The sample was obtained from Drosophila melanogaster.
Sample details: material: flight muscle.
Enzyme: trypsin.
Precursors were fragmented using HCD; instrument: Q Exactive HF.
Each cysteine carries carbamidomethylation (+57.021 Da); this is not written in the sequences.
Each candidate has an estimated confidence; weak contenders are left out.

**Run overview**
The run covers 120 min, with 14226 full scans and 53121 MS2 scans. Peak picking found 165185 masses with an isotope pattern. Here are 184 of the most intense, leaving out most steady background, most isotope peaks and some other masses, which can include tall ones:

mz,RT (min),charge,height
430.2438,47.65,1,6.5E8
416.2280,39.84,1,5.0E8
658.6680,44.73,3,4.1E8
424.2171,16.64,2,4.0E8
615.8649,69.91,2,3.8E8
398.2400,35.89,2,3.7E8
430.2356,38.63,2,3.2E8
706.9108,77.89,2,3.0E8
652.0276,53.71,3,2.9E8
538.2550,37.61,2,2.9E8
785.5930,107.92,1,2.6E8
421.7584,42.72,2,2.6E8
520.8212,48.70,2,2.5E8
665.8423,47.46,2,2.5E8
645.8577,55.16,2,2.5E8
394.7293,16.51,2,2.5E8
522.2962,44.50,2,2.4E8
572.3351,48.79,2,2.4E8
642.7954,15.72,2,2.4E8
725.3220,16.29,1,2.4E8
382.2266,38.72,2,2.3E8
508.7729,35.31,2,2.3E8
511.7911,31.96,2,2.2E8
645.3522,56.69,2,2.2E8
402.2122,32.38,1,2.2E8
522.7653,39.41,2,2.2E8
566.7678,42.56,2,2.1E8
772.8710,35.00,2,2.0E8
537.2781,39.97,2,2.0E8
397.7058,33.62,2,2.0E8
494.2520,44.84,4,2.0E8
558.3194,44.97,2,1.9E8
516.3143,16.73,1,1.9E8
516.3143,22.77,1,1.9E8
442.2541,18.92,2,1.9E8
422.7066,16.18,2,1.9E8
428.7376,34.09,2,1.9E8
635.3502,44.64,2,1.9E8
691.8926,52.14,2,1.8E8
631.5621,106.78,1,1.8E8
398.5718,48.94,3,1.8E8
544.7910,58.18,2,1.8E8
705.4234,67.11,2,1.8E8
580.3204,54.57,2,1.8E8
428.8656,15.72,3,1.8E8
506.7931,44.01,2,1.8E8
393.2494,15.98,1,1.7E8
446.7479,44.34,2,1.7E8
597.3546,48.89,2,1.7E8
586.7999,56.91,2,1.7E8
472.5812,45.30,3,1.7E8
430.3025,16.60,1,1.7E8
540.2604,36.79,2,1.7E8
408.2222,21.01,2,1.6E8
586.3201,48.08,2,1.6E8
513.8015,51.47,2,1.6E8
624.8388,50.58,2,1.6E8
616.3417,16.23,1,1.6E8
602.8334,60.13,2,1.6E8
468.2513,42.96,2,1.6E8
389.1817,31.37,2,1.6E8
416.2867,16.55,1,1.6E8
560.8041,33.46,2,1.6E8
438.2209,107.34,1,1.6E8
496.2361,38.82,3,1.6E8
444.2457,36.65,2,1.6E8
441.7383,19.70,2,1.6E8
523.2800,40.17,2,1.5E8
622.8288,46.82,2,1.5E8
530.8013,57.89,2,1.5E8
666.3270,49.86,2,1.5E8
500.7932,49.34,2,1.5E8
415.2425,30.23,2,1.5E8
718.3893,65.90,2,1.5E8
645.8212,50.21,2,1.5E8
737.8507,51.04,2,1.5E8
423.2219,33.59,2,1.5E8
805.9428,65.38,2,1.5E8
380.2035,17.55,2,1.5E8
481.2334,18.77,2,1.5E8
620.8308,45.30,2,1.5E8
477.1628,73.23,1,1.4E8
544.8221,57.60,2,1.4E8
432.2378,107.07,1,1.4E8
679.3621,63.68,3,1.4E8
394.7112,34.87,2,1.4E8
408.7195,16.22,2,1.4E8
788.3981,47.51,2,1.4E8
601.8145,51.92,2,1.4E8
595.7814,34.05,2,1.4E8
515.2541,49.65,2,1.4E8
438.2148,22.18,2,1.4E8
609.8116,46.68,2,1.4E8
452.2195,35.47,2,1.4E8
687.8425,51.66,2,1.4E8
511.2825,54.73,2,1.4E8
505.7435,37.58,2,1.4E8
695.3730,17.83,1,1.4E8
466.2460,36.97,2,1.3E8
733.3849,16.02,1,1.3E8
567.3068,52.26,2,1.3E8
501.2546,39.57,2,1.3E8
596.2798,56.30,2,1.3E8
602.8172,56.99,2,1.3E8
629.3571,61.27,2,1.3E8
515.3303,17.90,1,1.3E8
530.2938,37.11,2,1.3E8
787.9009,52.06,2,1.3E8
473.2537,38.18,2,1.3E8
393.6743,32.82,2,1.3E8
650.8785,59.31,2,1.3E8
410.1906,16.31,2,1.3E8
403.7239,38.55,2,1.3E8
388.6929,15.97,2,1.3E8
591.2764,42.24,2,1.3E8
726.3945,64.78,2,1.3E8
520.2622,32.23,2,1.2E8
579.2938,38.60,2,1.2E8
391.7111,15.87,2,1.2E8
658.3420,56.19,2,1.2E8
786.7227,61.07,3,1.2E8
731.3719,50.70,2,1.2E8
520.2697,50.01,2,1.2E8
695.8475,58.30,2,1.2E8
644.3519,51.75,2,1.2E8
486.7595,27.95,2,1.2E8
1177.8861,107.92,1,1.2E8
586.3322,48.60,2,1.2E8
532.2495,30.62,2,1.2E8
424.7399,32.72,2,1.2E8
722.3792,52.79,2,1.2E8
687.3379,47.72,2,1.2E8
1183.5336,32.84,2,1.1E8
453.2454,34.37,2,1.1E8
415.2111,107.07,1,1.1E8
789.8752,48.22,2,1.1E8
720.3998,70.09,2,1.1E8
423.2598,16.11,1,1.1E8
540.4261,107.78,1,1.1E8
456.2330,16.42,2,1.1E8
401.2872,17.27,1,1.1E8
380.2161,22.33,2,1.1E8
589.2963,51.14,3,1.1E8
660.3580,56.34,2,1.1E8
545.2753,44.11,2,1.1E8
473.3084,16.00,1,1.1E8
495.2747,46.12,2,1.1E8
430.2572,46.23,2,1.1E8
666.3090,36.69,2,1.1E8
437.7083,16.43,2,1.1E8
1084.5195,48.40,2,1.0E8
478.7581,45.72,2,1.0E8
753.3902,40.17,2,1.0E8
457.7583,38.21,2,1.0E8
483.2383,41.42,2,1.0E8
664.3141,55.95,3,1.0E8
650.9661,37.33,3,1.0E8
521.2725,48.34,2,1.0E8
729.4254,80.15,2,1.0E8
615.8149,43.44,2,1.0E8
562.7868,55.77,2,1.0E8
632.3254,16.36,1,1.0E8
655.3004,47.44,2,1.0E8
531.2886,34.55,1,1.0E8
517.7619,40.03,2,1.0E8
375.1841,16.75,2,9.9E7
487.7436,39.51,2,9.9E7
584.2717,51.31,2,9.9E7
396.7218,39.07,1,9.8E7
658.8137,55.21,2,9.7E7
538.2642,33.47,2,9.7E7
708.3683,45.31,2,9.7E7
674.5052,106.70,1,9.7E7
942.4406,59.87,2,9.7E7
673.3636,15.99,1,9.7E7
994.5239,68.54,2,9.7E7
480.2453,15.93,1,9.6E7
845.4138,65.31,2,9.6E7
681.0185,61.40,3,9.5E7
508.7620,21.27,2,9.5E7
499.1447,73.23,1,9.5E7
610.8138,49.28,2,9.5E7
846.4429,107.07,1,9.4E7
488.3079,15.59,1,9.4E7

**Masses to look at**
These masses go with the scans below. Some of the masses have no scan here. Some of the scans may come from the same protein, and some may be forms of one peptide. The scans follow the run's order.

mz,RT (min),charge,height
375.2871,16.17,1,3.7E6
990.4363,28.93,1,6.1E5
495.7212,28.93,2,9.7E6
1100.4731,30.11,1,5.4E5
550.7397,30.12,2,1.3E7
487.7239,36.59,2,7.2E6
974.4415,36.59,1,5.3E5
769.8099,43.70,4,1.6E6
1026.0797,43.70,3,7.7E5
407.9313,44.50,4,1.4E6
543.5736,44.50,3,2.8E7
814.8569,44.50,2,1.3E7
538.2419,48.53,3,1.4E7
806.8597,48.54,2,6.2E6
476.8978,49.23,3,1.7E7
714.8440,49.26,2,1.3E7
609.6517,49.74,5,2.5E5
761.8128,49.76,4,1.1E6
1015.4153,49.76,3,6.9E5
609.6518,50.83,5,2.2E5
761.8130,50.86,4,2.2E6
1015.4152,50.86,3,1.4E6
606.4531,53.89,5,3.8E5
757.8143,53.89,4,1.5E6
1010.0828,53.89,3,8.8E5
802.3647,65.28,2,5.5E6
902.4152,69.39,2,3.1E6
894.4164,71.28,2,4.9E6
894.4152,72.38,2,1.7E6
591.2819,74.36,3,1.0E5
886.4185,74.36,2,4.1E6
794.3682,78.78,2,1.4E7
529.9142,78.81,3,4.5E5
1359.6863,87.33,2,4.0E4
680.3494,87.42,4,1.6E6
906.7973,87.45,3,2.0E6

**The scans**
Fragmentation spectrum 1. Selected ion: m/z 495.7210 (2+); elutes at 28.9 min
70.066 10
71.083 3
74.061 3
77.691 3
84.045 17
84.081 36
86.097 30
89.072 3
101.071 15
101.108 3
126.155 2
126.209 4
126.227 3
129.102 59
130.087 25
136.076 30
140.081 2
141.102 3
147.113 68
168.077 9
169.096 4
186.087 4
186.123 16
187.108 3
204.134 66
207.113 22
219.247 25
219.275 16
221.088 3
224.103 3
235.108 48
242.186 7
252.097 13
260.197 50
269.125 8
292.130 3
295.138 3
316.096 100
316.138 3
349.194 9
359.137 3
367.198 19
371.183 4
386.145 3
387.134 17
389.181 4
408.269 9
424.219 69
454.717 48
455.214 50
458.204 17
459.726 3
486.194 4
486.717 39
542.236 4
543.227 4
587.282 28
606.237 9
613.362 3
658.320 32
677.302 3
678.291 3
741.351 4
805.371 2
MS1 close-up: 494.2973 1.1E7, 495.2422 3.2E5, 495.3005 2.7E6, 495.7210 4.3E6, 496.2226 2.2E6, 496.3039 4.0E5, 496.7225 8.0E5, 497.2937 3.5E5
What each peak is: 147.113: y1 +K; 204.134: y2 +G; 367.198: y3 +Y; 424.219: y4 +G; 587.282: y5 +Y; 658.320: y6 +A; 186.087: b2 +QG; 129.102: y1-H2O; 130.087: y1-NH3; 186.123: y2-H2O; 187.108: y2-NH3; 168.077: b2-H2O; 269.125: b3-CH4SO; 316.096: b3-NH3; 386.145: b4-H2O; 387.134: b4-NH3; 606.237: b6-H2O; 101.071: a1; 486.717: precursor-H2O 2+; 207.113: AY-CO internal; 235.108: AY internal; 292.130: AYG internal; 84.045: Imm-Q-NH3; 84.081: Imm-K-NH3; 101.108: Imm-K; 136.076: Imm-Y
Peptide: QGM[+15.9949]AYGYGK
Posterior probability: 99%
Alternative assignments: none found
From: Larval serum protein 1 alpha chain (Lsp1alpha, P11995)

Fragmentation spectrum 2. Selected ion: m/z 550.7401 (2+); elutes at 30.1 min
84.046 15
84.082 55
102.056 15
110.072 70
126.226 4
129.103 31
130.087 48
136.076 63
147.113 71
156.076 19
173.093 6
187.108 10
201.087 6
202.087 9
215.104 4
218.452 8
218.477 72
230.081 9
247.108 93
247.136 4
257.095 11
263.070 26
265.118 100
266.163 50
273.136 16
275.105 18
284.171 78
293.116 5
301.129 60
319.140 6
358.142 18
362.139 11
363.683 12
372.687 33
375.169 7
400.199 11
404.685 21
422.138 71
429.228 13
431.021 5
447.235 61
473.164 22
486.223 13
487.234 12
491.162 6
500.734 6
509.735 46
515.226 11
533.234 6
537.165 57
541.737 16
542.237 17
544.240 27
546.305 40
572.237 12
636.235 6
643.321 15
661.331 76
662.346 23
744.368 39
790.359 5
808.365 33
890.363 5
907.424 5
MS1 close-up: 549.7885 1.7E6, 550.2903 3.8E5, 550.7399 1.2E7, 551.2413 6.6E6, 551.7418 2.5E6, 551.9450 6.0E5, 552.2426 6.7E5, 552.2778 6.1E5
What each peak is: 147.113: y1 +K; 284.171: y2 +H; 447.235: y3 +Y; 546.305: y4 +V; 661.331: y5 +D; 808.365: y6 +M[+15.9949]; 404.685: y6 2+; 486.223: y7 2+ +Y; 293.116: b2 +EY; 129.103: y1-H2O; 130.087: y1-NH3; 266.163: y2-H2O; 429.228: y3-H2O; 643.321: y5-H2O; 744.368: y6-CH4SO; 790.359: y6-H2O; 372.687: y6-CH4SO 2+; 275.105: b2-H2O; 422.138: b3-H2O; 537.165: b4-H2O; 636.235: b5-H2O; 890.363: b7-CH4SO; 102.056: a1; 265.118: a2; 541.737: precursor-H2O 2+; 187.108: DV-CO internal; 215.104: DV internal; 263.070: M[+15.9949]D internal; 273.136: YH-CO internal; 301.129: YH internal; 362.139: M[+15.9949]DV internal; 400.199: VYH internal; 515.226: DVYH internal; 84.046: Imm-E-H2O; 84.082: Imm-K-NH3; 110.072: Imm-H; 136.076: Imm-Y; 542.237: precursor-H2O 2+ iso1
Peptide: EYM[+15.9949]DVYHK
Posterior probability: 99%
Alternative assignments: none found
From: Larval serum protein 1 alpha chain (Lsp1alpha, P11995)

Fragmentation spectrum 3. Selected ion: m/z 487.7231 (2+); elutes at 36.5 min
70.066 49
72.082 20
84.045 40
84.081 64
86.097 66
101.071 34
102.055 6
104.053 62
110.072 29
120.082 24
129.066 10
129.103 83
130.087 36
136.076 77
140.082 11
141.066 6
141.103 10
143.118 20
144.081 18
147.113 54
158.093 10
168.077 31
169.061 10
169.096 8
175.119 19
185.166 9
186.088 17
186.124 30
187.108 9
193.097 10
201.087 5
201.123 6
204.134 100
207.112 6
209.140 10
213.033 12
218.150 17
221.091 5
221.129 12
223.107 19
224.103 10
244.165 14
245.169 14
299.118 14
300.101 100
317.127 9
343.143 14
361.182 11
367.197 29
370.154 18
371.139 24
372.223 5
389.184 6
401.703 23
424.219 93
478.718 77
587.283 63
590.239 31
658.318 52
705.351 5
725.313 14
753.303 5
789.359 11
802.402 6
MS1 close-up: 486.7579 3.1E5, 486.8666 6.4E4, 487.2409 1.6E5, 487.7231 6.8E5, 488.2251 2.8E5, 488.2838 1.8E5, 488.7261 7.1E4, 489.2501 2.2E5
Relative to scan 1, this peptide measures about 16.00 Da lighter. Shared peaks include that scan's b2, y1, y2, y3, y4, y5 and y6.
What each peak is: 147.113: y1 +K; 204.134: y2 +G; 367.197: y3 +Y; 424.219: y4 +G; 587.283: y5 +Y; 658.318: y6 +A; 789.359: y7 +M; 186.088: b2 +QG; 317.127: b3 +M; 129.103: y1-H2O; 130.087: y1-NH3; 186.124: y2-H2O; 187.108: y2-NH3; 168.077: b2-H2O; 169.061: b2-NH3; 299.118: b3-H2O; 300.101: b3-NH3; 370.154: b4-H2O; 371.139: b4-NH3; 590.239: b6-H2O; 753.303: b7-H2O; 101.071: a1; 158.093: a2; 478.718: precursor-H2O 2+; 193.097: YG-CO internal; 221.091: YG internal; 84.045: Imm-Q-NH3; 84.081: Imm-K-NH3; 104.053: Imm-M; 136.076: Imm-Y
Peptide: QGMAYGYGK
Posterior probability: 99%
Alternative assignments: none found
From: Larval serum protein 1 alpha chain (Lsp1alpha, P11995)

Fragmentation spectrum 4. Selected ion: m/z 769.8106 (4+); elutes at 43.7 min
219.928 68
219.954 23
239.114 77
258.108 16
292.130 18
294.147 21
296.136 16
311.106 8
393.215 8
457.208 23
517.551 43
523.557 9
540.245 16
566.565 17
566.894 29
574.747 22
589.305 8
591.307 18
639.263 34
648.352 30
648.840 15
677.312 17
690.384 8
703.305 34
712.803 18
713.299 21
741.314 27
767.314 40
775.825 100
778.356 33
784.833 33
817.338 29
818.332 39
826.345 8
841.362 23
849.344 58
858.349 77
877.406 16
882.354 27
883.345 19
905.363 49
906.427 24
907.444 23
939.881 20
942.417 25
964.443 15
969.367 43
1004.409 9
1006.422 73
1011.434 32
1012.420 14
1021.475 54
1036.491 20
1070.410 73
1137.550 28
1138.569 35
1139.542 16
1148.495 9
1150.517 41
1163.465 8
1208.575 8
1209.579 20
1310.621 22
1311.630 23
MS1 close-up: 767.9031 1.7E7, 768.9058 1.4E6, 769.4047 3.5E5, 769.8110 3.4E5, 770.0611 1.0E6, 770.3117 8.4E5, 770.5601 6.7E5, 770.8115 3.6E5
What each peak is: 767.314: y5; 882.354: y6 +D; 969.367: y7 +S; 1070.410: y8 +T; 239.114: b2 +TH; 296.136: b3 +G; 1011.434: b9; 1148.495: b10 +H; 574.747: b10 2+; 639.263: b11 2+ +E; 712.803: b12 2+ +F; 741.314: b13 2+ +G; 784.833: b14 2+ +S; 523.557: b14 3+; 858.349: b15 2+ +M[+15.9949]; 939.881: b16 2+ +Y; 775.825: b14-H2O 2+; 849.344: b15-H2O 2+; 292.130: FGS internal; 713.299: b12 2+ iso1
Peptide: THGHGQTYEHEFGSM[+15.9949]YQTSDYMYM[+31.9898]K
Posterior probability: 50%
Alternative assignments: THGHGQTYEHEFGSM[+15.9949]YQTSDYM[+31.9898]YMK (confidence 35%)
From: Larval serum protein 1 alpha chain (Lsp1alpha, P11995)

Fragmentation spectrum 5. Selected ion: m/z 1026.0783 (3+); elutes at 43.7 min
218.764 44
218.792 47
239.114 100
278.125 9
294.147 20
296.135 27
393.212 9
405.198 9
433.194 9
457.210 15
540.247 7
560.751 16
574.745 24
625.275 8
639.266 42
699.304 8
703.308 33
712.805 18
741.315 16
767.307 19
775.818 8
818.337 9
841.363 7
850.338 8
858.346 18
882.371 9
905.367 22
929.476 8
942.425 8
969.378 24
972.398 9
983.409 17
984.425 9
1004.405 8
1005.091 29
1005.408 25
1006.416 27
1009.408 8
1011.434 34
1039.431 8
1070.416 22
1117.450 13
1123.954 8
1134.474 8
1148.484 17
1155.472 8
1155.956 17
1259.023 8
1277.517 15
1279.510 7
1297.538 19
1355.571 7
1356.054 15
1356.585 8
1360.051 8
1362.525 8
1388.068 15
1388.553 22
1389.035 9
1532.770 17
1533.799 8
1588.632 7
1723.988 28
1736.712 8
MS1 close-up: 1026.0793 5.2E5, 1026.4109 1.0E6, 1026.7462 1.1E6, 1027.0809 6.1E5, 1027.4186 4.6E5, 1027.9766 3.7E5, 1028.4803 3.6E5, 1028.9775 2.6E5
What each peak is: 767.307: y5; 969.378: y7 +SD; 1070.416: y8 +T; 239.114: b2 +TH; 296.135: b3 +G; 433.194: b4 +H; 882.371: b8; 1011.434: b9 +E; 1148.484: b10 +H; 574.745: b10 2+; 1277.517: b11 +E; 639.266: b11 2+; 712.805: b12 2+ +F; 741.315: b13 2+ +G; 858.346: b15 2+ +SM[+15.9949]; 1155.472: b20 2+; 1588.632: y13-CH4SO; 278.125: b3-H2O; 775.818: b14-H2O 2+; 405.198: a4
Peptide: THGHGQTYEHEFGSM[+15.9949]YQTSDYMYM[+31.9898]K
Posterior probability: 50%
Alternative assignments: THGHGQTYEHEFGSM[+15.9949]YQTSDYM[+31.9898]YMK (confidence 40%)
From: Larval serum protein 1 alpha chain (Lsp1alpha, P11995)

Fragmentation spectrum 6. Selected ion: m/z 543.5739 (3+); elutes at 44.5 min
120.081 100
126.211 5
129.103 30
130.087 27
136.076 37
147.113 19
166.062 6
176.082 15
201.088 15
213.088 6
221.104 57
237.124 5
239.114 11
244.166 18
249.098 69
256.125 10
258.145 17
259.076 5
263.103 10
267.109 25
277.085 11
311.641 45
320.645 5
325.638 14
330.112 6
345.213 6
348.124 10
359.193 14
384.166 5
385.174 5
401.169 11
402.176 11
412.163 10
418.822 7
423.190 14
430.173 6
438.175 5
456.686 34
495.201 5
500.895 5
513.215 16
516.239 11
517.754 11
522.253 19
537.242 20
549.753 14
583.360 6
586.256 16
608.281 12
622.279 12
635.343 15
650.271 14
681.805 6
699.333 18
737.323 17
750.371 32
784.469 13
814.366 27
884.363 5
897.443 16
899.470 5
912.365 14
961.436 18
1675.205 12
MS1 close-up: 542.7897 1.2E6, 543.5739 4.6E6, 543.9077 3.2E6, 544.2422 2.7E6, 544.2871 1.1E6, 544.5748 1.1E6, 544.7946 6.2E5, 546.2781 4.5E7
What each peak is: 147.113: y1 +K; 423.190: y3 +M[+15.9949]E; 586.256: y4 +Y; 699.333: y5 +L; 814.366: y6 +D; 961.436: y7 +F; 549.753: y8 2+ +H; 681.805: y10 2+ +YT; 267.109: b2 +EH; 430.173: b3 +Y; 129.103: y1-H2O; 130.087: y1-NH3; 258.145: y2-H2O; 359.193: y3-CH4SO; 522.253: y4-CH4SO; 635.343: y5-CH4SO; 750.371: y6-CH4SO; 897.443: y7-CH4SO; 517.754: y8-CH4SO 2+; 249.098: b2-H2O; 412.163: b3-H2O; 513.215: b4-H2O; 650.271: b5-H2O; 325.638: b5-H2O 2+; 912.365: b7-H2O; 456.686: b7-H2O 2+; 239.114: a2; 402.176: a3; 259.076: M[+15.9949]E-H2O internal; 263.103: FD internal; 277.085: M[+15.9949]E internal; 120.081: Imm-F; 136.076: Imm-Y
Peptide: EHYTHFDLYM[+15.9949]EK
Posterior probability: 99%
Alternative assignments: none found
From: Larval serum protein 1 alpha chain (Lsp1alpha, P11995)

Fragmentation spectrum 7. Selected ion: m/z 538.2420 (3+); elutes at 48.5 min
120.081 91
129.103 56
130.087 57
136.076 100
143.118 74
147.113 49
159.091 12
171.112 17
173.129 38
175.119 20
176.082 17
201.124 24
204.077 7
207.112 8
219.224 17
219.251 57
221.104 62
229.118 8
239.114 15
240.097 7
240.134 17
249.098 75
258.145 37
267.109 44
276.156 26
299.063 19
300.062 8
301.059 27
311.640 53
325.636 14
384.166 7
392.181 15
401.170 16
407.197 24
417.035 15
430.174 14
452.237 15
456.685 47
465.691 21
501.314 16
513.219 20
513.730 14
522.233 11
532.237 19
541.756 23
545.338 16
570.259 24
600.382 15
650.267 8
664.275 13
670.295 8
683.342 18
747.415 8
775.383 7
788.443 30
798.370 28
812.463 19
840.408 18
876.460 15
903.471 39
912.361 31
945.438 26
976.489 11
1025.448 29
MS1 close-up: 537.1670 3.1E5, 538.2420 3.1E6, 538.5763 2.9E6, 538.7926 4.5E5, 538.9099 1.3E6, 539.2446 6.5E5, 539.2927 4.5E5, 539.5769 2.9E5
Against scan 6, this peptide measures about 16.00 Da lighter. The peaks in common include that scan's b2, b3 and y1. Moved by the same mass: that scan's y3 to 407.197, y4 to 570.259, y5 to 683.342, y6 to 798.370, y7 to 945.438.
What each peak is: 147.113: y1 +K; 276.156: y2 +E; 407.197: y3 +M; 570.259: y4 +Y; 683.342: y5 +L; 798.370: y6 +D; 945.438: y7 +F; 541.756: y8 2+ +H; 267.109: b2 +EH; 430.174: b3 +Y; 465.691: b7 2+; 522.233: b8 2+ +L; 129.103: y1-H2O; 130.087: y1-NH3; 258.145: y2-H2O; 249.098: b2-H2O; 650.267: b5-H2O; 325.636: b5-H2O 2+; 912.361: b7-H2O; 456.685: b7-H2O 2+; 1025.448: b8-H2O; 239.114: a2; 532.237: precursor-H2O 3+; 229.118: DL internal; 392.181: DLY internal; 120.081: Imm-F; 136.076: Imm-Y
Peptide: EHYTHFDLYMEK
Posterior probability: 99%
Alternative assignments: none found
From: Larval serum protein 1 alpha chain (Lsp1alpha, P11995)
Probably co-isolated: SLEM[+15.9949]VNVLR, 2+, precursor 538.79. Ions: 175.119: y1; 201.124: b2; 501.314: y4; 600.382: y5; 747.415: y6; 876.460: y7

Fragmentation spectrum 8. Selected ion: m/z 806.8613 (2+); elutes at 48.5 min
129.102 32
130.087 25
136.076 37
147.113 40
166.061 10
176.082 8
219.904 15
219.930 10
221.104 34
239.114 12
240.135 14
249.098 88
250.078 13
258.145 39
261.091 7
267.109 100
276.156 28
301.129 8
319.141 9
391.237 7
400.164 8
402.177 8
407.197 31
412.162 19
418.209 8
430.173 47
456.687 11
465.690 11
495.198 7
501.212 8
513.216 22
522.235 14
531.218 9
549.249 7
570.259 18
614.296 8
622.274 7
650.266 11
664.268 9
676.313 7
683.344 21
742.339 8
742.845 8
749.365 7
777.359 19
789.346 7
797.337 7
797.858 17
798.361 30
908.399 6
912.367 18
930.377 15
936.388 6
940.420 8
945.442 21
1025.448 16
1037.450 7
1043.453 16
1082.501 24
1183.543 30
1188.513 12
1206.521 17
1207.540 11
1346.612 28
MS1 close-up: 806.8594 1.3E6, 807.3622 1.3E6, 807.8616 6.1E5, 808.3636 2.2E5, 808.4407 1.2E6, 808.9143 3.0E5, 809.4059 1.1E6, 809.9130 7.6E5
Same neutral mass as scan 7, at another charge and at about the same time. The peaks in common include scan 7's b7 2+, b8 2+, y1, y2, y3, y4, y5 and y7.
What each peak is: 147.113: y1 +K; 276.156: y2 +E; 407.197: y3 +M; 570.259: y4 +Y; 683.344: y5 +L; 945.442: y7 +FD; 1082.501: y8 +H; 1183.543: y9 +T; 1346.612: y10 +Y; 742.339: y11 2+ +H; 267.109: b2 +EH; 430.173: b3 +Y; 531.218: b4 +T; 930.377: b7 +HFD; 465.690: b7 2+; 1043.453: b8 +L; 522.235: b8 2+; 1206.521: b9 +Y; 129.102: y1-H2O; 130.087: y1-NH3; 258.145: y2-H2O; 249.098: b2-H2O; 412.162: b3-H2O; 650.266: b5-H2O; 797.337: b6-H2O; 912.367: b7-H2O; 456.687: b7-H2O 2+; 1025.448: b8-H2O; 1188.513: b9-H2O; 239.114: a2; 402.177: a3; 797.858: precursor-H2O 2+; 261.091: ME internal; 301.129: HY internal; 400.164: HFD internal; 501.212: THFD internal; 549.249: YTHF internal; 136.076: Imm-Y; 742.845: y11 2+ iso1; 798.361: precursor-H2O 2+ iso1
Peptide: EHYTHFDLYMEK
Posterior probability: 99%
Alternative assignments: none found
From: Larval serum protein 1 alpha chain (Lsp1alpha, P11995)

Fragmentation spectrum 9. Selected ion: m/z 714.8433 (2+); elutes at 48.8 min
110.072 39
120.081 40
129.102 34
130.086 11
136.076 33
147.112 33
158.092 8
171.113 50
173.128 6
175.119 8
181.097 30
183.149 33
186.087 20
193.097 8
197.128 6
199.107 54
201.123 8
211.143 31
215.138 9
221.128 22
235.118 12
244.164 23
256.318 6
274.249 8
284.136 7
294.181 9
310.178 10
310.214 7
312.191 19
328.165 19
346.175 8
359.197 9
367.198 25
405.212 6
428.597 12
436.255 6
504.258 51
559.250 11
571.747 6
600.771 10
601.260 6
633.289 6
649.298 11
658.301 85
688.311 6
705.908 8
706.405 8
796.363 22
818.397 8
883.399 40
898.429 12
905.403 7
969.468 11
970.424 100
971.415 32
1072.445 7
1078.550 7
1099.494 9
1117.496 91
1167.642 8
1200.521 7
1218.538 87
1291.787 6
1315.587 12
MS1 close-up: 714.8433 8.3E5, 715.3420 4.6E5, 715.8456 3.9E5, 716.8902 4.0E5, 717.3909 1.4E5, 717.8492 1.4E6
What each peak is: 147.112: y1 +K; 310.178: y2 +Y; 367.198: y3 +G; 504.258: y4 +H; 796.363: y6 +YE; 883.399: y7 +S; 970.424: y8 +S; 1117.496: y9 +F; 559.250: y9 2+; 1218.538: y10 +T; 1315.587: y11 +P; 658.301: y11 2+; 211.143: b2 +IP; 312.191: b3 +T; 129.102: y1-H2O; 130.086: y1-NH3; 1099.494: y9-H2O; 1200.521: y10-H2O; 600.771: y10-H2O 2+; 601.260: y10-NH3 2+; 649.298: y11-H2O 2+; 294.181: b3-H2O; 183.149: a2; 171.113: PT-CO internal; 181.097: PT-H2O internal; 199.107: PT internal; 328.165: PTF-H2O internal; 346.175: PTF internal; 110.072: Imm-H; 120.081: Imm-F; 136.076: Imm-Y
Peptide: IPTFSSYEHGYK
Posterior probability: 99%
Alternative assignments: none found
From: Larval serum protein 1 alpha chain (Lsp1alpha, P11995)

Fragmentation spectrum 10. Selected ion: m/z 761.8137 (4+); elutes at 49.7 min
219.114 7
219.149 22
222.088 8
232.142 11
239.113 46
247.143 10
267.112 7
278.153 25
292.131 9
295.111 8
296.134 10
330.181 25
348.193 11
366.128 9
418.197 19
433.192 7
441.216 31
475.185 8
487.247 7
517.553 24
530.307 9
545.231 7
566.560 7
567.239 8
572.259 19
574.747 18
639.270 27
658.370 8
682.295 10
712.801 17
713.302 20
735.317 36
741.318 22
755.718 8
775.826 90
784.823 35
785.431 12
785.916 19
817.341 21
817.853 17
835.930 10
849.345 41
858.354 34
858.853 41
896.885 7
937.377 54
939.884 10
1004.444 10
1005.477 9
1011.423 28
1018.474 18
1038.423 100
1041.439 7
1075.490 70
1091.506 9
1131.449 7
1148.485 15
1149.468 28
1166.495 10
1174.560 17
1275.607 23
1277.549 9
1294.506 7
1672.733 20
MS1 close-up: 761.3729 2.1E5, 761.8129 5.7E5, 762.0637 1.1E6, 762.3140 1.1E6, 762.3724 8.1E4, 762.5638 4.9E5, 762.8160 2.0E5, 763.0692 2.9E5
What each peak is: 278.153: y2 +MK; 441.216: y3 +Y; 572.259: y4 +M; 735.317: y5 +Y; 937.377: y7 +SD; 1038.423: y8 +T; 1166.495: y9 +Q; 239.113: b2 +TH; 296.134: b3 +G; 433.192: b4 +H; 1011.423: b9; 1148.485: b10 +H; 574.747: b10 2+; 1277.549: b11 +E; 639.270: b11 2+; 712.801: b12 2+ +F; 741.318: b13 2+ +G; 784.823: b14 2+ +S; 858.354: b15 2+ +M[+15.9949]; 939.884: b16 2+ +Y; 1149.468: y9-NH3; 1131.449: b10-NH3; 775.826: b14-H2O 2+; 849.345: b15-H2O 2+; 292.131: YQ internal; 295.111: YM internal; 366.128: SDY internal; 713.302: b12 2+ iso1; 858.853: b15 2+ iso1
Peptide: THGHGQTYEHEFGSM[+15.9949]YQTSDYMYMK
Posterior probability: 99%
Alternative assignments: none found
From: Larval serum protein 1 alpha chain (Lsp1alpha, P11995)

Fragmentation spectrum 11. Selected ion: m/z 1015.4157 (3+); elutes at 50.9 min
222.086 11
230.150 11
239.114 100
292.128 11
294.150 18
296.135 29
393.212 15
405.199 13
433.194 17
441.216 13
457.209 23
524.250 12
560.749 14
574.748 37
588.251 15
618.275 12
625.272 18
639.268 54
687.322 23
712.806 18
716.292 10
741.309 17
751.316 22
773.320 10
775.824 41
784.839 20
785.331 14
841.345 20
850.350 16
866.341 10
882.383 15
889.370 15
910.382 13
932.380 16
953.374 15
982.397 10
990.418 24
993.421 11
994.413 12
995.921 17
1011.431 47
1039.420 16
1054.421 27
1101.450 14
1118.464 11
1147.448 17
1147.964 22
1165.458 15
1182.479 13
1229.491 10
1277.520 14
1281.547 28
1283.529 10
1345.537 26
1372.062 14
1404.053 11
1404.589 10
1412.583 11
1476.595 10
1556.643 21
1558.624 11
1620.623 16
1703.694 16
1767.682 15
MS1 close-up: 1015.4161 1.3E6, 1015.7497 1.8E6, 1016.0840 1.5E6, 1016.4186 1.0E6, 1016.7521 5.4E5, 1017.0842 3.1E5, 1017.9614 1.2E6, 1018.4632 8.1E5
The same neutral mass as scan 10, at another charge. A modification may sit on another residue here, which would move the fragments between the two sites. Recurring here: that scan's b3, b4, b9, b10 2+, b11 2+, b12 2+, b13 2+ and b14 2+.
What each peak is: 294.150: y2 +M[+15.9949]K; 457.209: y3 +Y; 588.251: y4 +M; 751.316: y5 +Y; 866.341: y6 +D; 953.374: y7 +S; 1054.421: y8 +T; 1182.479: y9 +Q; 1345.537: y10 +Y; 1476.595: y11 +M; 1620.623: y13 +GS; 1767.682: y14 +F; 239.114: b2 +TH; 296.135: b3 +G; 433.194: b4 +H; 618.275: b6 +GQ; 882.383: b8 +TY; 1011.431: b9 +E; 574.748: b10 2+ +H; 1277.520: b11 +E; 639.268: b11 2+; 712.806: b12 2+ +F; 741.309: b13 2+ +G; 784.839: b14 2+ +S; 850.350: b15 2+ +M; 995.921: b17 2+ +YQ; 1147.448: b20 2+ +TSD; 230.150: y2-CH4SO; 393.212: y3-CH4SO; 524.250: y4-CH4SO; 889.370: y7-CH4SO; 990.418: y8-CH4SO; 1165.458: y9-NH3; 1281.547: y10-CH4SO; 1412.583: y11-CH4SO; 1556.643: y13-CH4SO; 993.421: b9-H2O; 994.413: b9-NH3; 775.824: b14-H2O 2+; 841.345: b15-H2O 2+; 405.199: a4; 292.128: YQ internal
Peptide: THGHGQTYEHEFGSMYQTSDYMYM[+15.9949]K
Posterior probability: 85%
Alternative assignments: THGHGQTYEHEFGSMYQTSDYM[+15.9949]YMK (confidence 10%)
From: Larval serum protein 1 alpha chain (Lsp1alpha, P11995)

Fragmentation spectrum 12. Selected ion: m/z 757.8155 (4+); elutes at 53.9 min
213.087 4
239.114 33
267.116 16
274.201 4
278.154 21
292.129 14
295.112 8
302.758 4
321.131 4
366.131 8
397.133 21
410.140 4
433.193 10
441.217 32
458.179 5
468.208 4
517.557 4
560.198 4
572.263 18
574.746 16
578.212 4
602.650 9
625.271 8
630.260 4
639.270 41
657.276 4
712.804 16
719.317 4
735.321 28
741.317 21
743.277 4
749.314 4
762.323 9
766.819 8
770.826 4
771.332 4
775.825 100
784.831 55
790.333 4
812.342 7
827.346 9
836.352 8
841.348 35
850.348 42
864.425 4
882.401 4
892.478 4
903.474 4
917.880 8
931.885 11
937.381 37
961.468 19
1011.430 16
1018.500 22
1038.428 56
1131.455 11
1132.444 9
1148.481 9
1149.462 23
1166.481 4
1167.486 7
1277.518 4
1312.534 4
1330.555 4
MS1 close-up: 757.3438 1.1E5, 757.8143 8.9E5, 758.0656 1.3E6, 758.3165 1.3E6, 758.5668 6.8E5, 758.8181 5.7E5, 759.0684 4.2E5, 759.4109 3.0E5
Against scan 11, the neutral mass is about 15.99 Da lighter. Shared peaks include that scan's b2, b4, b9, b10 2+, b11 2+, b12 2+, b13 2+ and b14 2+. Shifted by that mass: that scan's y2 to 278.154, y3 to 441.217, y4 to 572.263, y5 to 735.321, y6 to 850.348.
What each peak is: 278.154: y2 +MK; 441.217: y3 +Y; 572.263: y4 +M; 735.321: y5 +Y; 850.348: y6 +D; 937.381: y7 +S; 1038.428: y8 +T; 1166.481: y9 +Q; 239.114: b2 +TH; 433.193: b4 +GH; 719.317: b7 +GQT; 1011.430: b9 +YE; 1148.481: b10 +H; 574.746: b10 2+; 639.270: b11 2+ +E; 712.804: b12 2+ +F; 741.317: b13 2+ +G; 784.831: b14 2+ +S; 931.885: b16 2+ +MY; 1149.462: y9-NH3; 1312.534: y10-NH3; 1131.455: b10-NH3; 630.260: b11-H2O 2+; 775.825: b14-H2O 2+; 841.348: b15-H2O 2+; 267.116: MY-CO internal; 292.129: YQ internal; 295.112: MY internal; 366.131: SDY internal; 410.140: DYM internal; 458.179: YMY internal
Peptide: THGHGQTYEHEFGSMYQTSDYMYMK
Posterior probability: 99%
Alternative assignments: none found
From: Larval serum protein 1 alpha chain (Lsp1alpha, P11995)

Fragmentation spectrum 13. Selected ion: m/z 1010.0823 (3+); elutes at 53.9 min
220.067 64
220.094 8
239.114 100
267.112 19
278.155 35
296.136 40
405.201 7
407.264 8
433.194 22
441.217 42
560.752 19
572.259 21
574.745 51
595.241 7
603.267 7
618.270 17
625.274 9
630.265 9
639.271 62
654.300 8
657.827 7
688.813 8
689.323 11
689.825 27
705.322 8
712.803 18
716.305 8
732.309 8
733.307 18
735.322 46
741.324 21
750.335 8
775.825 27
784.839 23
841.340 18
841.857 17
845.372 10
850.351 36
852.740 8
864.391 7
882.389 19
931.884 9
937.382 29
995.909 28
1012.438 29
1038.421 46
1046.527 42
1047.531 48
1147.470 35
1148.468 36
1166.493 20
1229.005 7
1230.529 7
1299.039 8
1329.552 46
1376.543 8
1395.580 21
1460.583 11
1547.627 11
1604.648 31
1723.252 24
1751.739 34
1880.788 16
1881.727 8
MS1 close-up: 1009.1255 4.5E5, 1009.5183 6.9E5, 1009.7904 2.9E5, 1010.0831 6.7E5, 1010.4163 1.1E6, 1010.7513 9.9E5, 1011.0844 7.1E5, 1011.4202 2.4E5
The same neutral mass as scan 12, at another charge and at about the same time. Recurring here: that scan's y2, y3, y4, y5, y6, y7, y8 and y9.
What each peak is: 278.155: y2 +MK; 441.217: y3 +Y; 572.259: y4 +M; 735.322: y5 +Y; 850.351: y6 +D; 937.382: y7 +S; 1038.421: y8 +T; 1166.493: y9 +Q; 1329.552: y10 +Y; 1460.583: y11 +M; 1547.627: y12 +S; 1604.648: y13 +G; 1751.739: y14 +F; 1880.788: y15 +E; 1395.580: y23 2+; 239.114: b2 +TH; 296.136: b3 +G; 433.194: b4 +H; 618.270: b6 +GQ; 882.389: b8 +TY; 574.745: b10 2+ +EH; 639.271: b11 2+ +E; 712.803: b12 2+ +F; 741.324: b13 2+ +G; 784.839: b14 2+ +S; 931.884: b16 2+ +MY; 995.909: b17 2+ +Q; 1147.470: b20 2+ +TSD; 1229.005: b21 2+ +Y; 864.391: b8-H2O; 630.265: b11-H2O 2+; 732.309: b13-H2O 2+; 775.825: b14-H2O 2+; 841.340: b15-H2O 2+; 405.201: a4; 267.112: EH internal
Peptide: THGHGQTYEHEFGSMYQTSDYMYMK
Posterior probability: 99%
Alternative assignments: none found
From: Larval serum protein 1 alpha chain (Lsp1alpha, P11995)

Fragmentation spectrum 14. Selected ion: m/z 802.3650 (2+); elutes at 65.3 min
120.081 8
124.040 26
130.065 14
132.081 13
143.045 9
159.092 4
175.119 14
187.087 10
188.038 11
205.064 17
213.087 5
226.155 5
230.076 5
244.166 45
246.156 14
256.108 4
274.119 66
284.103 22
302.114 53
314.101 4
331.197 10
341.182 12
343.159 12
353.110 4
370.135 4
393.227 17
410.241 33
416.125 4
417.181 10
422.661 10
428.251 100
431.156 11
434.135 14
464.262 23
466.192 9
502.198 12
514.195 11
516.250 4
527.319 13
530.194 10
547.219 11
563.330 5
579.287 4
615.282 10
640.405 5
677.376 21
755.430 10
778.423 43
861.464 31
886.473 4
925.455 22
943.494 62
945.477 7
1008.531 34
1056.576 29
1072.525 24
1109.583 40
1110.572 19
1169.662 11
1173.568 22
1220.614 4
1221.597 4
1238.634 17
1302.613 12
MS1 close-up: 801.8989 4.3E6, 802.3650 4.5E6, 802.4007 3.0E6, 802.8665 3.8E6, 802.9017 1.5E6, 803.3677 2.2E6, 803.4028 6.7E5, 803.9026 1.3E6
What each peak is: 175.119: y1 +R; 246.156: y2 +A; 393.227: y3 +F; 464.262: y4 +A; 563.330: y5 +V; 677.376: y6 +N; 778.423: y7 +T; 925.455: y8 +M[+15.9949]; 1072.525: y9 +F; 1173.568: y10 +T; 1302.613: y11 +E; 302.114: b2 +DW; 431.156: b3 +E; 861.464: y8-CH4SO; 1008.531: y9-CH4SO; 284.103: b2-H2O; 514.195: b4-H2O; 274.119: a2; 120.081: Imm-F; 159.092: Imm-W
Peptide: DWETFM[+15.9949]TNVAFAR
Posterior probability: 99%
Alternative assignments: none found
From: Larval serum protein 1 alpha chain (Lsp1alpha, P11995)
Probably co-isolated: GM[+15.9949]NDLLGMDLVPSPK, 2+, precursor 801.90. Ions: 205.064: b2; 244.166: y2; 331.197: y3; 428.251: y4; 434.135: b4; 527.319: y5; 547.219: b5; 640.405: y6; 755.430: y7; 886.473: y8; 943.494: y9; 1056.576: y10; 1169.662: y11

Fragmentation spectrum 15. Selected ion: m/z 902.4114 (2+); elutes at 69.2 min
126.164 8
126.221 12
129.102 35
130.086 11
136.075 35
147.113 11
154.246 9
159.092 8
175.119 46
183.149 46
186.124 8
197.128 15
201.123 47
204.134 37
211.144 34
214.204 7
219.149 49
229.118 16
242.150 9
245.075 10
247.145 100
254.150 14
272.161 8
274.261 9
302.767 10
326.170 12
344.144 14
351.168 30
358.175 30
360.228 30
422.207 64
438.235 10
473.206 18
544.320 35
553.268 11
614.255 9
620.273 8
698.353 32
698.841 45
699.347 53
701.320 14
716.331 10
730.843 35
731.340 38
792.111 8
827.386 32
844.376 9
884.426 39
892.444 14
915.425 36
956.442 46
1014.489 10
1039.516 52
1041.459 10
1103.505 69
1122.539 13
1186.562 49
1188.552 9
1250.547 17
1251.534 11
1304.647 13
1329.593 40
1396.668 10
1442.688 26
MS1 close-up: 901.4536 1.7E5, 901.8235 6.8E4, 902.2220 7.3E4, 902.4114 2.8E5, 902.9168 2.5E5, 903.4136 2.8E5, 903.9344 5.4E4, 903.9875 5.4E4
What each peak is: 147.113: y1 +K; 204.134: y2 +G; 351.168: y3 +M[+15.9949]; 422.207: y4 +A; 698.353: y6 +YI; 827.386: y7 +E; 956.442: y8 +E; 1103.505: y9 +F; 1250.547: y10 +M[+15.9949]; 730.843: y12 2+ +PL; 229.118: b2 +VE; 344.144: b3 +D; 701.320: b6 +PLM[+15.9949]; 129.102: y1-H2O; 130.086: y1-NH3; 186.124: y2-H2O; 892.444: y8-CH4SO; 1442.688: y12-H2O; 698.841: y12-CH4SO 2+; 844.376: y14-NH3 2+; 1251.534: b10-H2O; 201.123: a2; 326.170: DPL internal; 473.206: DPLM[+15.9949] internal; 136.075: Imm-Y; 699.347: y12-CH4SO 2+ iso1; 731.340: y12 2+ iso1
Peptide: VEDPLM[+15.9949]FEEYIAM[+15.9949]GK
Posterior probability: 99%
Alternative assignments: none found
From: Larval serum protein 1 alpha chain (Lsp1alpha, P11995)

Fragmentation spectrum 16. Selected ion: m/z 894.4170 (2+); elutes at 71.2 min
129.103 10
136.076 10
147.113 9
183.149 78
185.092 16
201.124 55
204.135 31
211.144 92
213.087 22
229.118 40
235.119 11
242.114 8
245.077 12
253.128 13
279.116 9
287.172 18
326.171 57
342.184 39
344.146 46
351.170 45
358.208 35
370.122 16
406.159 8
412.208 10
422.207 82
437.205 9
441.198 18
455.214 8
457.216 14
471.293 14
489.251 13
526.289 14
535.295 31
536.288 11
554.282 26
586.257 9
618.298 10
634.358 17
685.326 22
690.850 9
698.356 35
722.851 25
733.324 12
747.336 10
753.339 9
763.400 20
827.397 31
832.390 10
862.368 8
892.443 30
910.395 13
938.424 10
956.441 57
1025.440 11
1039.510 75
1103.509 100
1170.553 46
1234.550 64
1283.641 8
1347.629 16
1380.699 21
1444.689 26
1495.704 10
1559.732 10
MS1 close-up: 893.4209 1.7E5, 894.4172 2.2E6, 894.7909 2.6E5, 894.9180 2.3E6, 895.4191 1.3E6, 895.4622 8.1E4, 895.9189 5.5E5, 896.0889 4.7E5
Relative to scan 15, this peptide measures about 15.99 Da lighter. The peaks in common include that scan's y1, y2, y3, y4, y6, y7, y8 and y9. Moved by the same mass, divided by the ion's charge: that scan's b6 to 685.326, y10 to 1234.550, y12 2+ to 722.851.
What each peak is: 147.113: y1 +K; 204.135: y2 +G; 351.170: y3 +M[+15.9949]; 422.207: y4 +A; 535.295: y5 +I; 698.356: y6 +Y; 827.397: y7 +E; 956.441: y8 +E; 1103.509: y9 +F; 1234.550: y10 +M; 1347.629: y11 +L; 1444.689: y12 +P; 722.851: y12 2+; 229.118: b2 +VE; 344.146: b3 +D; 441.198: b4 +P; 554.282: b5 +L; 685.326: b6 +M; 832.390: b7 +F; 129.103: y1-H2O; 287.172: y3-CH4SO; 358.208: y4-CH4SO; 471.293: y5-CH4SO; 634.358: y6-CH4SO; 763.400: y7-CH4SO; 892.443: y8-CH4SO; 938.424: y8-H2O; 1039.510: y9-CH4SO; 1170.553: y10-CH4SO; 1283.641: y11-CH4SO; 690.850: y12-CH4SO 2+; 201.124: a2; 526.289: a5; 183.149: PL-CO internal; 185.092: DP-CO internal; 211.144: PL internal; 213.087: DP internal; 245.077: ED internal; 279.116: MF internal; 326.171: DPL internal; 342.184: PLM internal; 406.159: FEE internal; 455.214: EDPL internal; 489.251: PLMF internal; 618.298: PLMFE internal; 747.336: PLMFEE internal; 136.076: Imm-Y
Peptide: VEDPLMFEEYIAM[+15.9949]GK
Posterior probability: 99%
Alternative assignments: none found
From: Larval serum protein 1 alpha chain (Lsp1alpha, P11995)

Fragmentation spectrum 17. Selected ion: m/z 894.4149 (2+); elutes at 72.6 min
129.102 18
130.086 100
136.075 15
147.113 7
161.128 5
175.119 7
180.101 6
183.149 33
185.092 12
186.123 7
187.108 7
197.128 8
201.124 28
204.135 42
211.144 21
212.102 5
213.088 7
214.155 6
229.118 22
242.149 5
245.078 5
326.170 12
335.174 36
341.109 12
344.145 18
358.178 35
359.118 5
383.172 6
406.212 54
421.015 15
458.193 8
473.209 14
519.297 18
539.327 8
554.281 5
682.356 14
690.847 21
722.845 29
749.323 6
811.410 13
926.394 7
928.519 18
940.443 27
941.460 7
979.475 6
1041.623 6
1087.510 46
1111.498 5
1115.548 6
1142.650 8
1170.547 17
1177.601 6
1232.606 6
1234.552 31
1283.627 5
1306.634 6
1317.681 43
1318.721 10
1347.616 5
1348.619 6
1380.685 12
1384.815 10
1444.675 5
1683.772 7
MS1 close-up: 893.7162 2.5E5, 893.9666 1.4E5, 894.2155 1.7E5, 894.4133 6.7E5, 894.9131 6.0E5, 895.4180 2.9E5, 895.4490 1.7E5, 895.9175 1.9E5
The same precursor as scan 16. A modification may sit on another residue here, which would move the fragments between the two sites. Recurring here: scan 16's b2, b3, b5, y1, y2, y10, y12 and y12 2+.
What each peak is: 147.113: y1 +K; 204.135: y2 +G; 335.174: y3 +M; 406.212: y4 +A; 519.297: y5 +I; 682.356: y6 +Y; 940.443: y8 +EE; 1087.510: y9 +F; 1234.552: y10 +M[+15.9949]; 1444.675: y12 +PL; 722.845: y12 2+; 229.118: b2 +VE; 344.145: b3 +D; 554.281: b5 +PL; 129.102: y1-H2O; 130.086: y1-NH3; 186.123: y2-H2O; 187.108: y2-NH3; 1170.547: y10-CH4SO; 1283.627: y11-CH4SO; 1380.685: y12-CH4SO; 690.847: y12-CH4SO 2+; 201.124: a2; 183.149: PL-CO internal; 185.092: DP-CO internal; 211.144: PL internal; 213.088: DP internal; 245.078: ED internal; 326.170: DPL internal; 358.178: PLM[+15.9949] internal; 473.209: DPLM[+15.9949] internal; 136.075: Imm-Y
Peptide: VEDPLM[+15.9949]FEEYIAMGK
Posterior probability: 99%
Alternative assignments: none found
From: Larval serum protein 1 alpha chain (Lsp1alpha, P11995)

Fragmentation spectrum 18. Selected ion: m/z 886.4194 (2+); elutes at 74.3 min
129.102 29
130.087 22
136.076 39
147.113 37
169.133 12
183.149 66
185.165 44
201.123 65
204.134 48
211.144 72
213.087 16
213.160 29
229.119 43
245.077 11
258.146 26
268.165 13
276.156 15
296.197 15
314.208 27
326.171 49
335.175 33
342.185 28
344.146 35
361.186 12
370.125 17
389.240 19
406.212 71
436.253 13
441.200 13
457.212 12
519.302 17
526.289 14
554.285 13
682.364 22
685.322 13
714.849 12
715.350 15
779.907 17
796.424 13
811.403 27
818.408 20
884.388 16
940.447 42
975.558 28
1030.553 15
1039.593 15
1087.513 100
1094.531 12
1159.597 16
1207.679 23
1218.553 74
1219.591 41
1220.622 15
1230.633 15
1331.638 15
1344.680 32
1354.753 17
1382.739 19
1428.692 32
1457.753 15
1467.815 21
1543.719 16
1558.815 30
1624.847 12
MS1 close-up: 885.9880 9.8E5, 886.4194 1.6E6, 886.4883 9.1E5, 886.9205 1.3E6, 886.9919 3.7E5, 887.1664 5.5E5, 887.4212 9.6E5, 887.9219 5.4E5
Relative to scan 17, this peptide measures about 15.99 Da lighter. The peaks in common include scan 17's y1, y2, y3, y4, y5, y6, y8 and y9. Shifted by that mass, divided by the ion's charge: that scan's y10 to 1218.553, y12 to 1428.692, y12 2+ to 714.849.
What each peak is: 147.113: y1 +K; 204.134: y2 +G; 335.175: y3 +M; 406.212: y4 +A; 519.302: y5 +I; 682.364: y6 +Y; 811.403: y7 +E; 940.447: y8 +E; 1087.513: y9 +F; 1218.553: y10 +M; 1331.638: y11 +L; 1428.692: y12 +P; 714.849: y12 2+; 1543.719: y13 +D; 229.119: b2 +VE; 344.146: b3 +D; 441.200: b4 +P; 554.285: b5 +L; 685.322: b6 +M; 129.102: y1-H2O; 130.087: y1-NH3; 201.123: a2; 526.289: a5; 183.149: PL-CO internal; 211.144: PL internal; 213.087: DP internal; 245.077: ED internal; 326.171: DPL internal; 342.185: PLM internal; 457.212: DPLM internal; 136.076: Imm-Y; 715.350: y12 2+ iso1
Peptide: VEDPLMFEEYIAMGK
Posterior probability: 99%
Alternative assignments: none found
From: Larval serum protein 1 alpha chain (Lsp1alpha, P11995)

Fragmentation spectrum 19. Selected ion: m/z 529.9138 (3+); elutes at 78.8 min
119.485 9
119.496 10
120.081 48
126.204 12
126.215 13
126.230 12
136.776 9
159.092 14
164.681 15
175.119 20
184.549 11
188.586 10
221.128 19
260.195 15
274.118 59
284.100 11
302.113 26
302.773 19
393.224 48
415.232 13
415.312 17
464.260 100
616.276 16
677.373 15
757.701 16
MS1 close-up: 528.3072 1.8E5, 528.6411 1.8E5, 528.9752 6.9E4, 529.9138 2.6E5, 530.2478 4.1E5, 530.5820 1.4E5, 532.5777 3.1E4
Against scan 14, this peptide measures about 16.00 Da lighter. Recurring here: that scan's b2, y1, y3, y4 and y6.
What each peak is: 175.119: y1 +R; 393.224: y3 +FA; 464.260: y4 +A; 677.373: y6 +NV; 302.113: b2 +DW; 284.100: b2-H2O; 274.118: a2; 120.081: Imm-F; 159.092: Imm-W
Peptide: DWETFMTNVAFAR
Posterior probability: 90%
Alternative assignments: none found
From: Larval serum protein 1 alpha chain (Lsp1alpha, P11995)

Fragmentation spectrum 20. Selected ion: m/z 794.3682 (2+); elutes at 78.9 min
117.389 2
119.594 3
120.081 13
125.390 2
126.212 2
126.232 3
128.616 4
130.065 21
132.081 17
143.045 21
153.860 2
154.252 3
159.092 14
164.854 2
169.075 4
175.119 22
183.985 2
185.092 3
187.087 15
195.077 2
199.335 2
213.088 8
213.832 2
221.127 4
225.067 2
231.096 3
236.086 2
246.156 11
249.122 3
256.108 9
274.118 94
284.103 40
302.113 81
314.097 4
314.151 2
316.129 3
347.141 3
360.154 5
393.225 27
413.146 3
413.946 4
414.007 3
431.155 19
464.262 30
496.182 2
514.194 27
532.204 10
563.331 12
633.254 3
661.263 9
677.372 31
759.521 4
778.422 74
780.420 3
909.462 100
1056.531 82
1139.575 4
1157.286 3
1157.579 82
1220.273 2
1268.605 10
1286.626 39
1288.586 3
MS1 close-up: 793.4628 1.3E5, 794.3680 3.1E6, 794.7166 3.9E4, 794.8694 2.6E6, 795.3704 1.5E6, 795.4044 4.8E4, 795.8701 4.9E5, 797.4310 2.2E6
The same neutral mass as scan 19, in a different charge state and at about the same time. Shared peaks include that scan's b2, y1, y3, y4 and y6.
What each peak is: 175.119: y1 +R; 246.156: y2 +A; 393.225: y3 +F; 464.262: y4 +A; 563.331: y5 +V; 677.372: y6 +N; 778.422: y7 +T; 909.462: y8 +M; 1056.531: y9 +F; 1157.579: y10 +T; 1286.626: y11 +E; 302.113: b2 +DW; 431.155: b3 +E; 532.204: b4 +T; 1139.575: y10-H2O; 1268.605: y11-H2O; 284.103: b2-H2O; 413.146: b3-H2O; 514.194: b4-H2O; 661.263: b5-H2O; 274.118: a2; 213.088: ET-H2O internal; 221.127: TF-CO internal; 231.096: ET internal; 249.122: TF internal; 316.129: WE internal; 347.141: MTN internal; 120.081: Imm-F; 159.092: Imm-W
Peptide: DWETFMTNVAFAR
Posterior probability: 99%
Alternative assignments: none found
From: Larval serum protein 1 alpha chain (Lsp1alpha, P11995)

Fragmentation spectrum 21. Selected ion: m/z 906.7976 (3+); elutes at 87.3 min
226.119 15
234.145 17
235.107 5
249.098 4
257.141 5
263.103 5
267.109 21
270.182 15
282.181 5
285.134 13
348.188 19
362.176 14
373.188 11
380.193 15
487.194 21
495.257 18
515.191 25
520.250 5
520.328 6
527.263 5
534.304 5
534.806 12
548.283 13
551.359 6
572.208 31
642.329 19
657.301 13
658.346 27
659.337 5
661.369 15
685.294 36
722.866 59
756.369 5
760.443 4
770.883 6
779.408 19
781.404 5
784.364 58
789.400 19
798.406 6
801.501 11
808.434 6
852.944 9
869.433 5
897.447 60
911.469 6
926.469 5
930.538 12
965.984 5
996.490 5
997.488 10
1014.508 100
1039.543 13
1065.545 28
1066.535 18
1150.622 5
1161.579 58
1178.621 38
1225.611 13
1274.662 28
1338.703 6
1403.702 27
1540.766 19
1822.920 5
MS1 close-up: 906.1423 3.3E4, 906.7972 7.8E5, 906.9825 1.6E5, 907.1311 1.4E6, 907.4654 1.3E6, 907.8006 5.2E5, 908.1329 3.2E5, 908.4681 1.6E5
What each peak is: 234.145: y2 +SK; 348.188: y3 +N; 495.257: y4 +F; 642.329: y5 +F; 789.400: y6 +F; 1014.508: y8 +PQ; 1161.579: y9 +F; 1274.662: y10 +I; 1403.702: y11 +E; 1540.766: y12 +H; 770.883: y12 2+; 911.469: y15 2+ +PAI; 515.191: b4; 572.208: b5 +G; 685.294: b6 +L; 784.364: b7 +V; 897.447: b8 +L; 1065.545: b10 +PA; 1178.621: b11 +I; 658.346: b12 2+ +H; 722.866: b13 2+ +E; 779.408: b14 2+ +I; 852.944: b15 2+ +F; 996.490: y8-H2O; 997.488: y8-NH3; 487.194: a4; 657.301: a6; 756.369: a7; 1150.622: a11; 226.119: PQ internal; 235.107: DF-CO internal; 249.098: HE-H2O internal; 257.141: FH-CO internal; 263.103: DF internal; 267.109: HE internal; 270.182: GLV internal; 282.181: LPA internal; 285.134: FH internal; 373.188: FPQ internal; 380.193: IHE internal; 527.263: HEIF internal; 548.283: PAIHE internal; 661.369: PAIHEI internal
Peptide: DDFHGLVLPAIHEIFPQFFFNSK
Posterior probability: 99%
Alternative assignments: none found
From: Larval serum protein 1 alpha chain (Lsp1alpha, P11995)

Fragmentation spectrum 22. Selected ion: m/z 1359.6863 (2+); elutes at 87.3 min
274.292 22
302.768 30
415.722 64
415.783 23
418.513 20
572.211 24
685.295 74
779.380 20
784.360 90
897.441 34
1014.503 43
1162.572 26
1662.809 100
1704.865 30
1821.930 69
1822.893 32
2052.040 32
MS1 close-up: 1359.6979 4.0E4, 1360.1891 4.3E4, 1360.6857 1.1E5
Same neutral mass as scan 21, in a different charge state and at about the same time. Shared peaks include that scan's b5, b6, b7, b8 and y8.
What each peak is: 1014.503: y8; 1821.930: y15; 572.211: b5; 685.295: b6 +L; 784.360: b7 +V; 897.441: b8 +L; 1704.865: b15
Peptide: DDFHGLVLPAIHEIFPQFFFNSK
Posterior probability: 60%
Alternative assignments: none found
From: Larval serum protein 1 alpha chain (Lsp1alpha, P11995), if the peptide is right

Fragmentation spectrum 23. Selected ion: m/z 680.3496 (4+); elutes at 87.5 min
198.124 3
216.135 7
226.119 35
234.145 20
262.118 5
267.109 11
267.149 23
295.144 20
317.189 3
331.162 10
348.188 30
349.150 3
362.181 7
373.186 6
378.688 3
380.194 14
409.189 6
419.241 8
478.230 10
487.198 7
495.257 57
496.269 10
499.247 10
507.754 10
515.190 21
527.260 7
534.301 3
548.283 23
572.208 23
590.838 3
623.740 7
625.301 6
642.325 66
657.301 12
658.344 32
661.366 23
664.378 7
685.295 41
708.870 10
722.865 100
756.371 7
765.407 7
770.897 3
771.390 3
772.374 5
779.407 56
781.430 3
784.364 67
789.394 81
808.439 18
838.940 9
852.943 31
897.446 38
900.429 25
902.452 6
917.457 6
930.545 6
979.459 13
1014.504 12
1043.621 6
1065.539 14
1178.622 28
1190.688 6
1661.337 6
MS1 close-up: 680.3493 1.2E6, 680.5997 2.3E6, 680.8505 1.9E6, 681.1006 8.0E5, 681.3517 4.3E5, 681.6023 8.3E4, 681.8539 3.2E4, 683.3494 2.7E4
The same neutral mass as scan 21, at another charge and at about the same time. Shared peaks include scan 21's b14 2+, b15 2+, y2, y3, y4, y5, y6 and y8.
What each peak is: 234.145: y2 +SK; 348.188: y3 +N; 495.257: y4 +F; 642.325: y5 +F; 789.394: y6 +F; 917.457: y7 +Q; 1014.504: y8 +P; 507.754: y8 2+; 515.190: b4; 572.208: b5 +G; 685.295: b6 +L; 784.364: b7 +V; 897.446: b8 +L; 1065.539: b10 +PA; 1178.622: b11 +I; 658.344: b12 2+ +H; 722.865: b13 2+ +E; 779.407: b14 2+ +I; 852.943: b15 2+ +F; 216.135: y2-H2O; 331.162: y3-NH3; 478.230: y4-NH3; 625.301: y5-NH3; 771.390: y6-H2O; 772.374: y6-NH3; 900.429: y7-NH3; 499.247: y8-NH3 2+; 487.198: a4; 657.301: a6; 756.371: a7; 198.124: PQ-CO internal; 226.119: PQ internal; 262.118: FN internal; 267.109: HE internal; 267.149: FF-CO internal; 295.144: FF internal; 349.150: FNS internal; 362.181: IHE-H2O internal; 373.186: FPQ internal; 380.194: IHE internal; 409.189: FFN internal; 419.241: PAIH internal; 527.260: HEIF internal; 548.283: PAIHE internal; 661.366: PAIHEI internal
Peptide: DDFHGLVLPAIHEIFPQFFFNSK
Posterior probability: 99%
Alternative assignments: none found
From: Larval serum protein 1 alpha chain (Lsp1alpha, P11995)

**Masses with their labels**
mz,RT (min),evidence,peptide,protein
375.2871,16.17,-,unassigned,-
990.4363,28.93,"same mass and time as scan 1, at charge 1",QGM[+15.9949]AYGYGK,Lsp1alpha
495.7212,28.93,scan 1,QGM[+15.9949]AYGYGK,Lsp1alpha
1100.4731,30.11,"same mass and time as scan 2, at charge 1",EYM[+15.9949]DVYHK,Lsp1alpha
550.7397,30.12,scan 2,EYM[+15.9949]DVYHK,Lsp1alpha
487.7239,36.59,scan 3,QGMAYGYGK,Lsp1alpha
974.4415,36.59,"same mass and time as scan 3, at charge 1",QGMAYGYGK,Lsp1alpha
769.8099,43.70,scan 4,THGHGQTYEHEFGSM[+15.9949]YQTSDYMYM[+31.9898]K (site uncertain),Lsp1alpha
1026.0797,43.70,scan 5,THGHGQTYEHEFGSM[+15.9949]YQTSDYMYM[+31.9898]K (site uncertain),Lsp1alpha
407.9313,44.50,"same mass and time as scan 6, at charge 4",EHYTHFDLYM[+15.9949]EK,Lsp1alpha
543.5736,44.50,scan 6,EHYTHFDLYM[+15.9949]EK,Lsp1alpha
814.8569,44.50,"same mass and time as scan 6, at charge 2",EHYTHFDLYM[+15.9949]EK,Lsp1alpha
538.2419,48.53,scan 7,EHYTHFDLYMEK,Lsp1alpha
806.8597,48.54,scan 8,EHYTHFDLYMEK,Lsp1alpha
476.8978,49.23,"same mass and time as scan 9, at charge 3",IPTFSSYEHGYK,Lsp1alpha
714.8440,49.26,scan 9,IPTFSSYEHGYK,Lsp1alpha
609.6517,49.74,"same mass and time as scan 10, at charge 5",THGHGQTYEHEFGSM[+15.9949]YQTSDYMYMK,Lsp1alpha
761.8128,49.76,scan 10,THGHGQTYEHEFGSM[+15.9949]YQTSDYMYMK,Lsp1alpha
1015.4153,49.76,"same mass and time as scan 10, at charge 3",THGHGQTYEHEFGSM[+15.9949]YQTSDYMYMK,Lsp1alpha
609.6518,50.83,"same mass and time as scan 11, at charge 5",THGHGQTYEHEFGSMYQTSDYMYM[+15.9949]K (site uncertain),Lsp1alpha
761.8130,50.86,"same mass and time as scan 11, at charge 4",THGHGQTYEHEFGSMYQTSDYMYM[+15.9949]K (site uncertain),Lsp1alpha
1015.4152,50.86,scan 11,THGHGQTYEHEFGSMYQTSDYMYM[+15.9949]K (site uncertain),Lsp1alpha
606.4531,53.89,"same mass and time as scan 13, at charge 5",THGHGQTYEHEFGSMYQTSDYMYMK,Lsp1alpha
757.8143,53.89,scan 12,THGHGQTYEHEFGSMYQTSDYMYMK,Lsp1alpha
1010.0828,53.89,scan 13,THGHGQTYEHEFGSMYQTSDYMYMK,Lsp1alpha
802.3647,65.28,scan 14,DWETFM[+15.9949]TNVAFAR,Lsp1alpha
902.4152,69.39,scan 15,VEDPLM[+15.9949]FEEYIAM[+15.9949]GK,Lsp1alpha
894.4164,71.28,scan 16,VEDPLMFEEYIAM[+15.9949]GK,Lsp1alpha
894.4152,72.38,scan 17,VEDPLM[+15.9949]FEEYIAMGK,Lsp1alpha
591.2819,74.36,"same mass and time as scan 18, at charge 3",VEDPLMFEEYIAMGK,Lsp1alpha
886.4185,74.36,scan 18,VEDPLMFEEYIAMGK,Lsp1alpha
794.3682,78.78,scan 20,DWETFMTNVAFAR,Lsp1alpha
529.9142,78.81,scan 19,DWETFMTNVAFAR,Lsp1alpha
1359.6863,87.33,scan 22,DDFHGLVLPAIHEIFPQFFFNSK (uncertain),"Lsp1alpha, if the peptide is right"
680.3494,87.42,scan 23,DDFHGLVLPAIHEIFPQFFFNSK,Lsp1alpha
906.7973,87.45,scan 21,DDFHGLVLPAIHEIFPQFFFNSK,Lsp1alpha

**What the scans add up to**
- Scans 1, 2, 3, 4, 5, 6, 7, 8, 9, 10, 11, 12, 13, 14, 15, 16, 17, 18, 19, 20, 21 and 23: 8 peptides of Larval serum protein 1 alpha chain (Lsp1alpha, P11995). These scans cover residues 46-60, 67-78, 118-130, 150-172 and 194-247 of its 816 residues. Scan 22 may belong here too.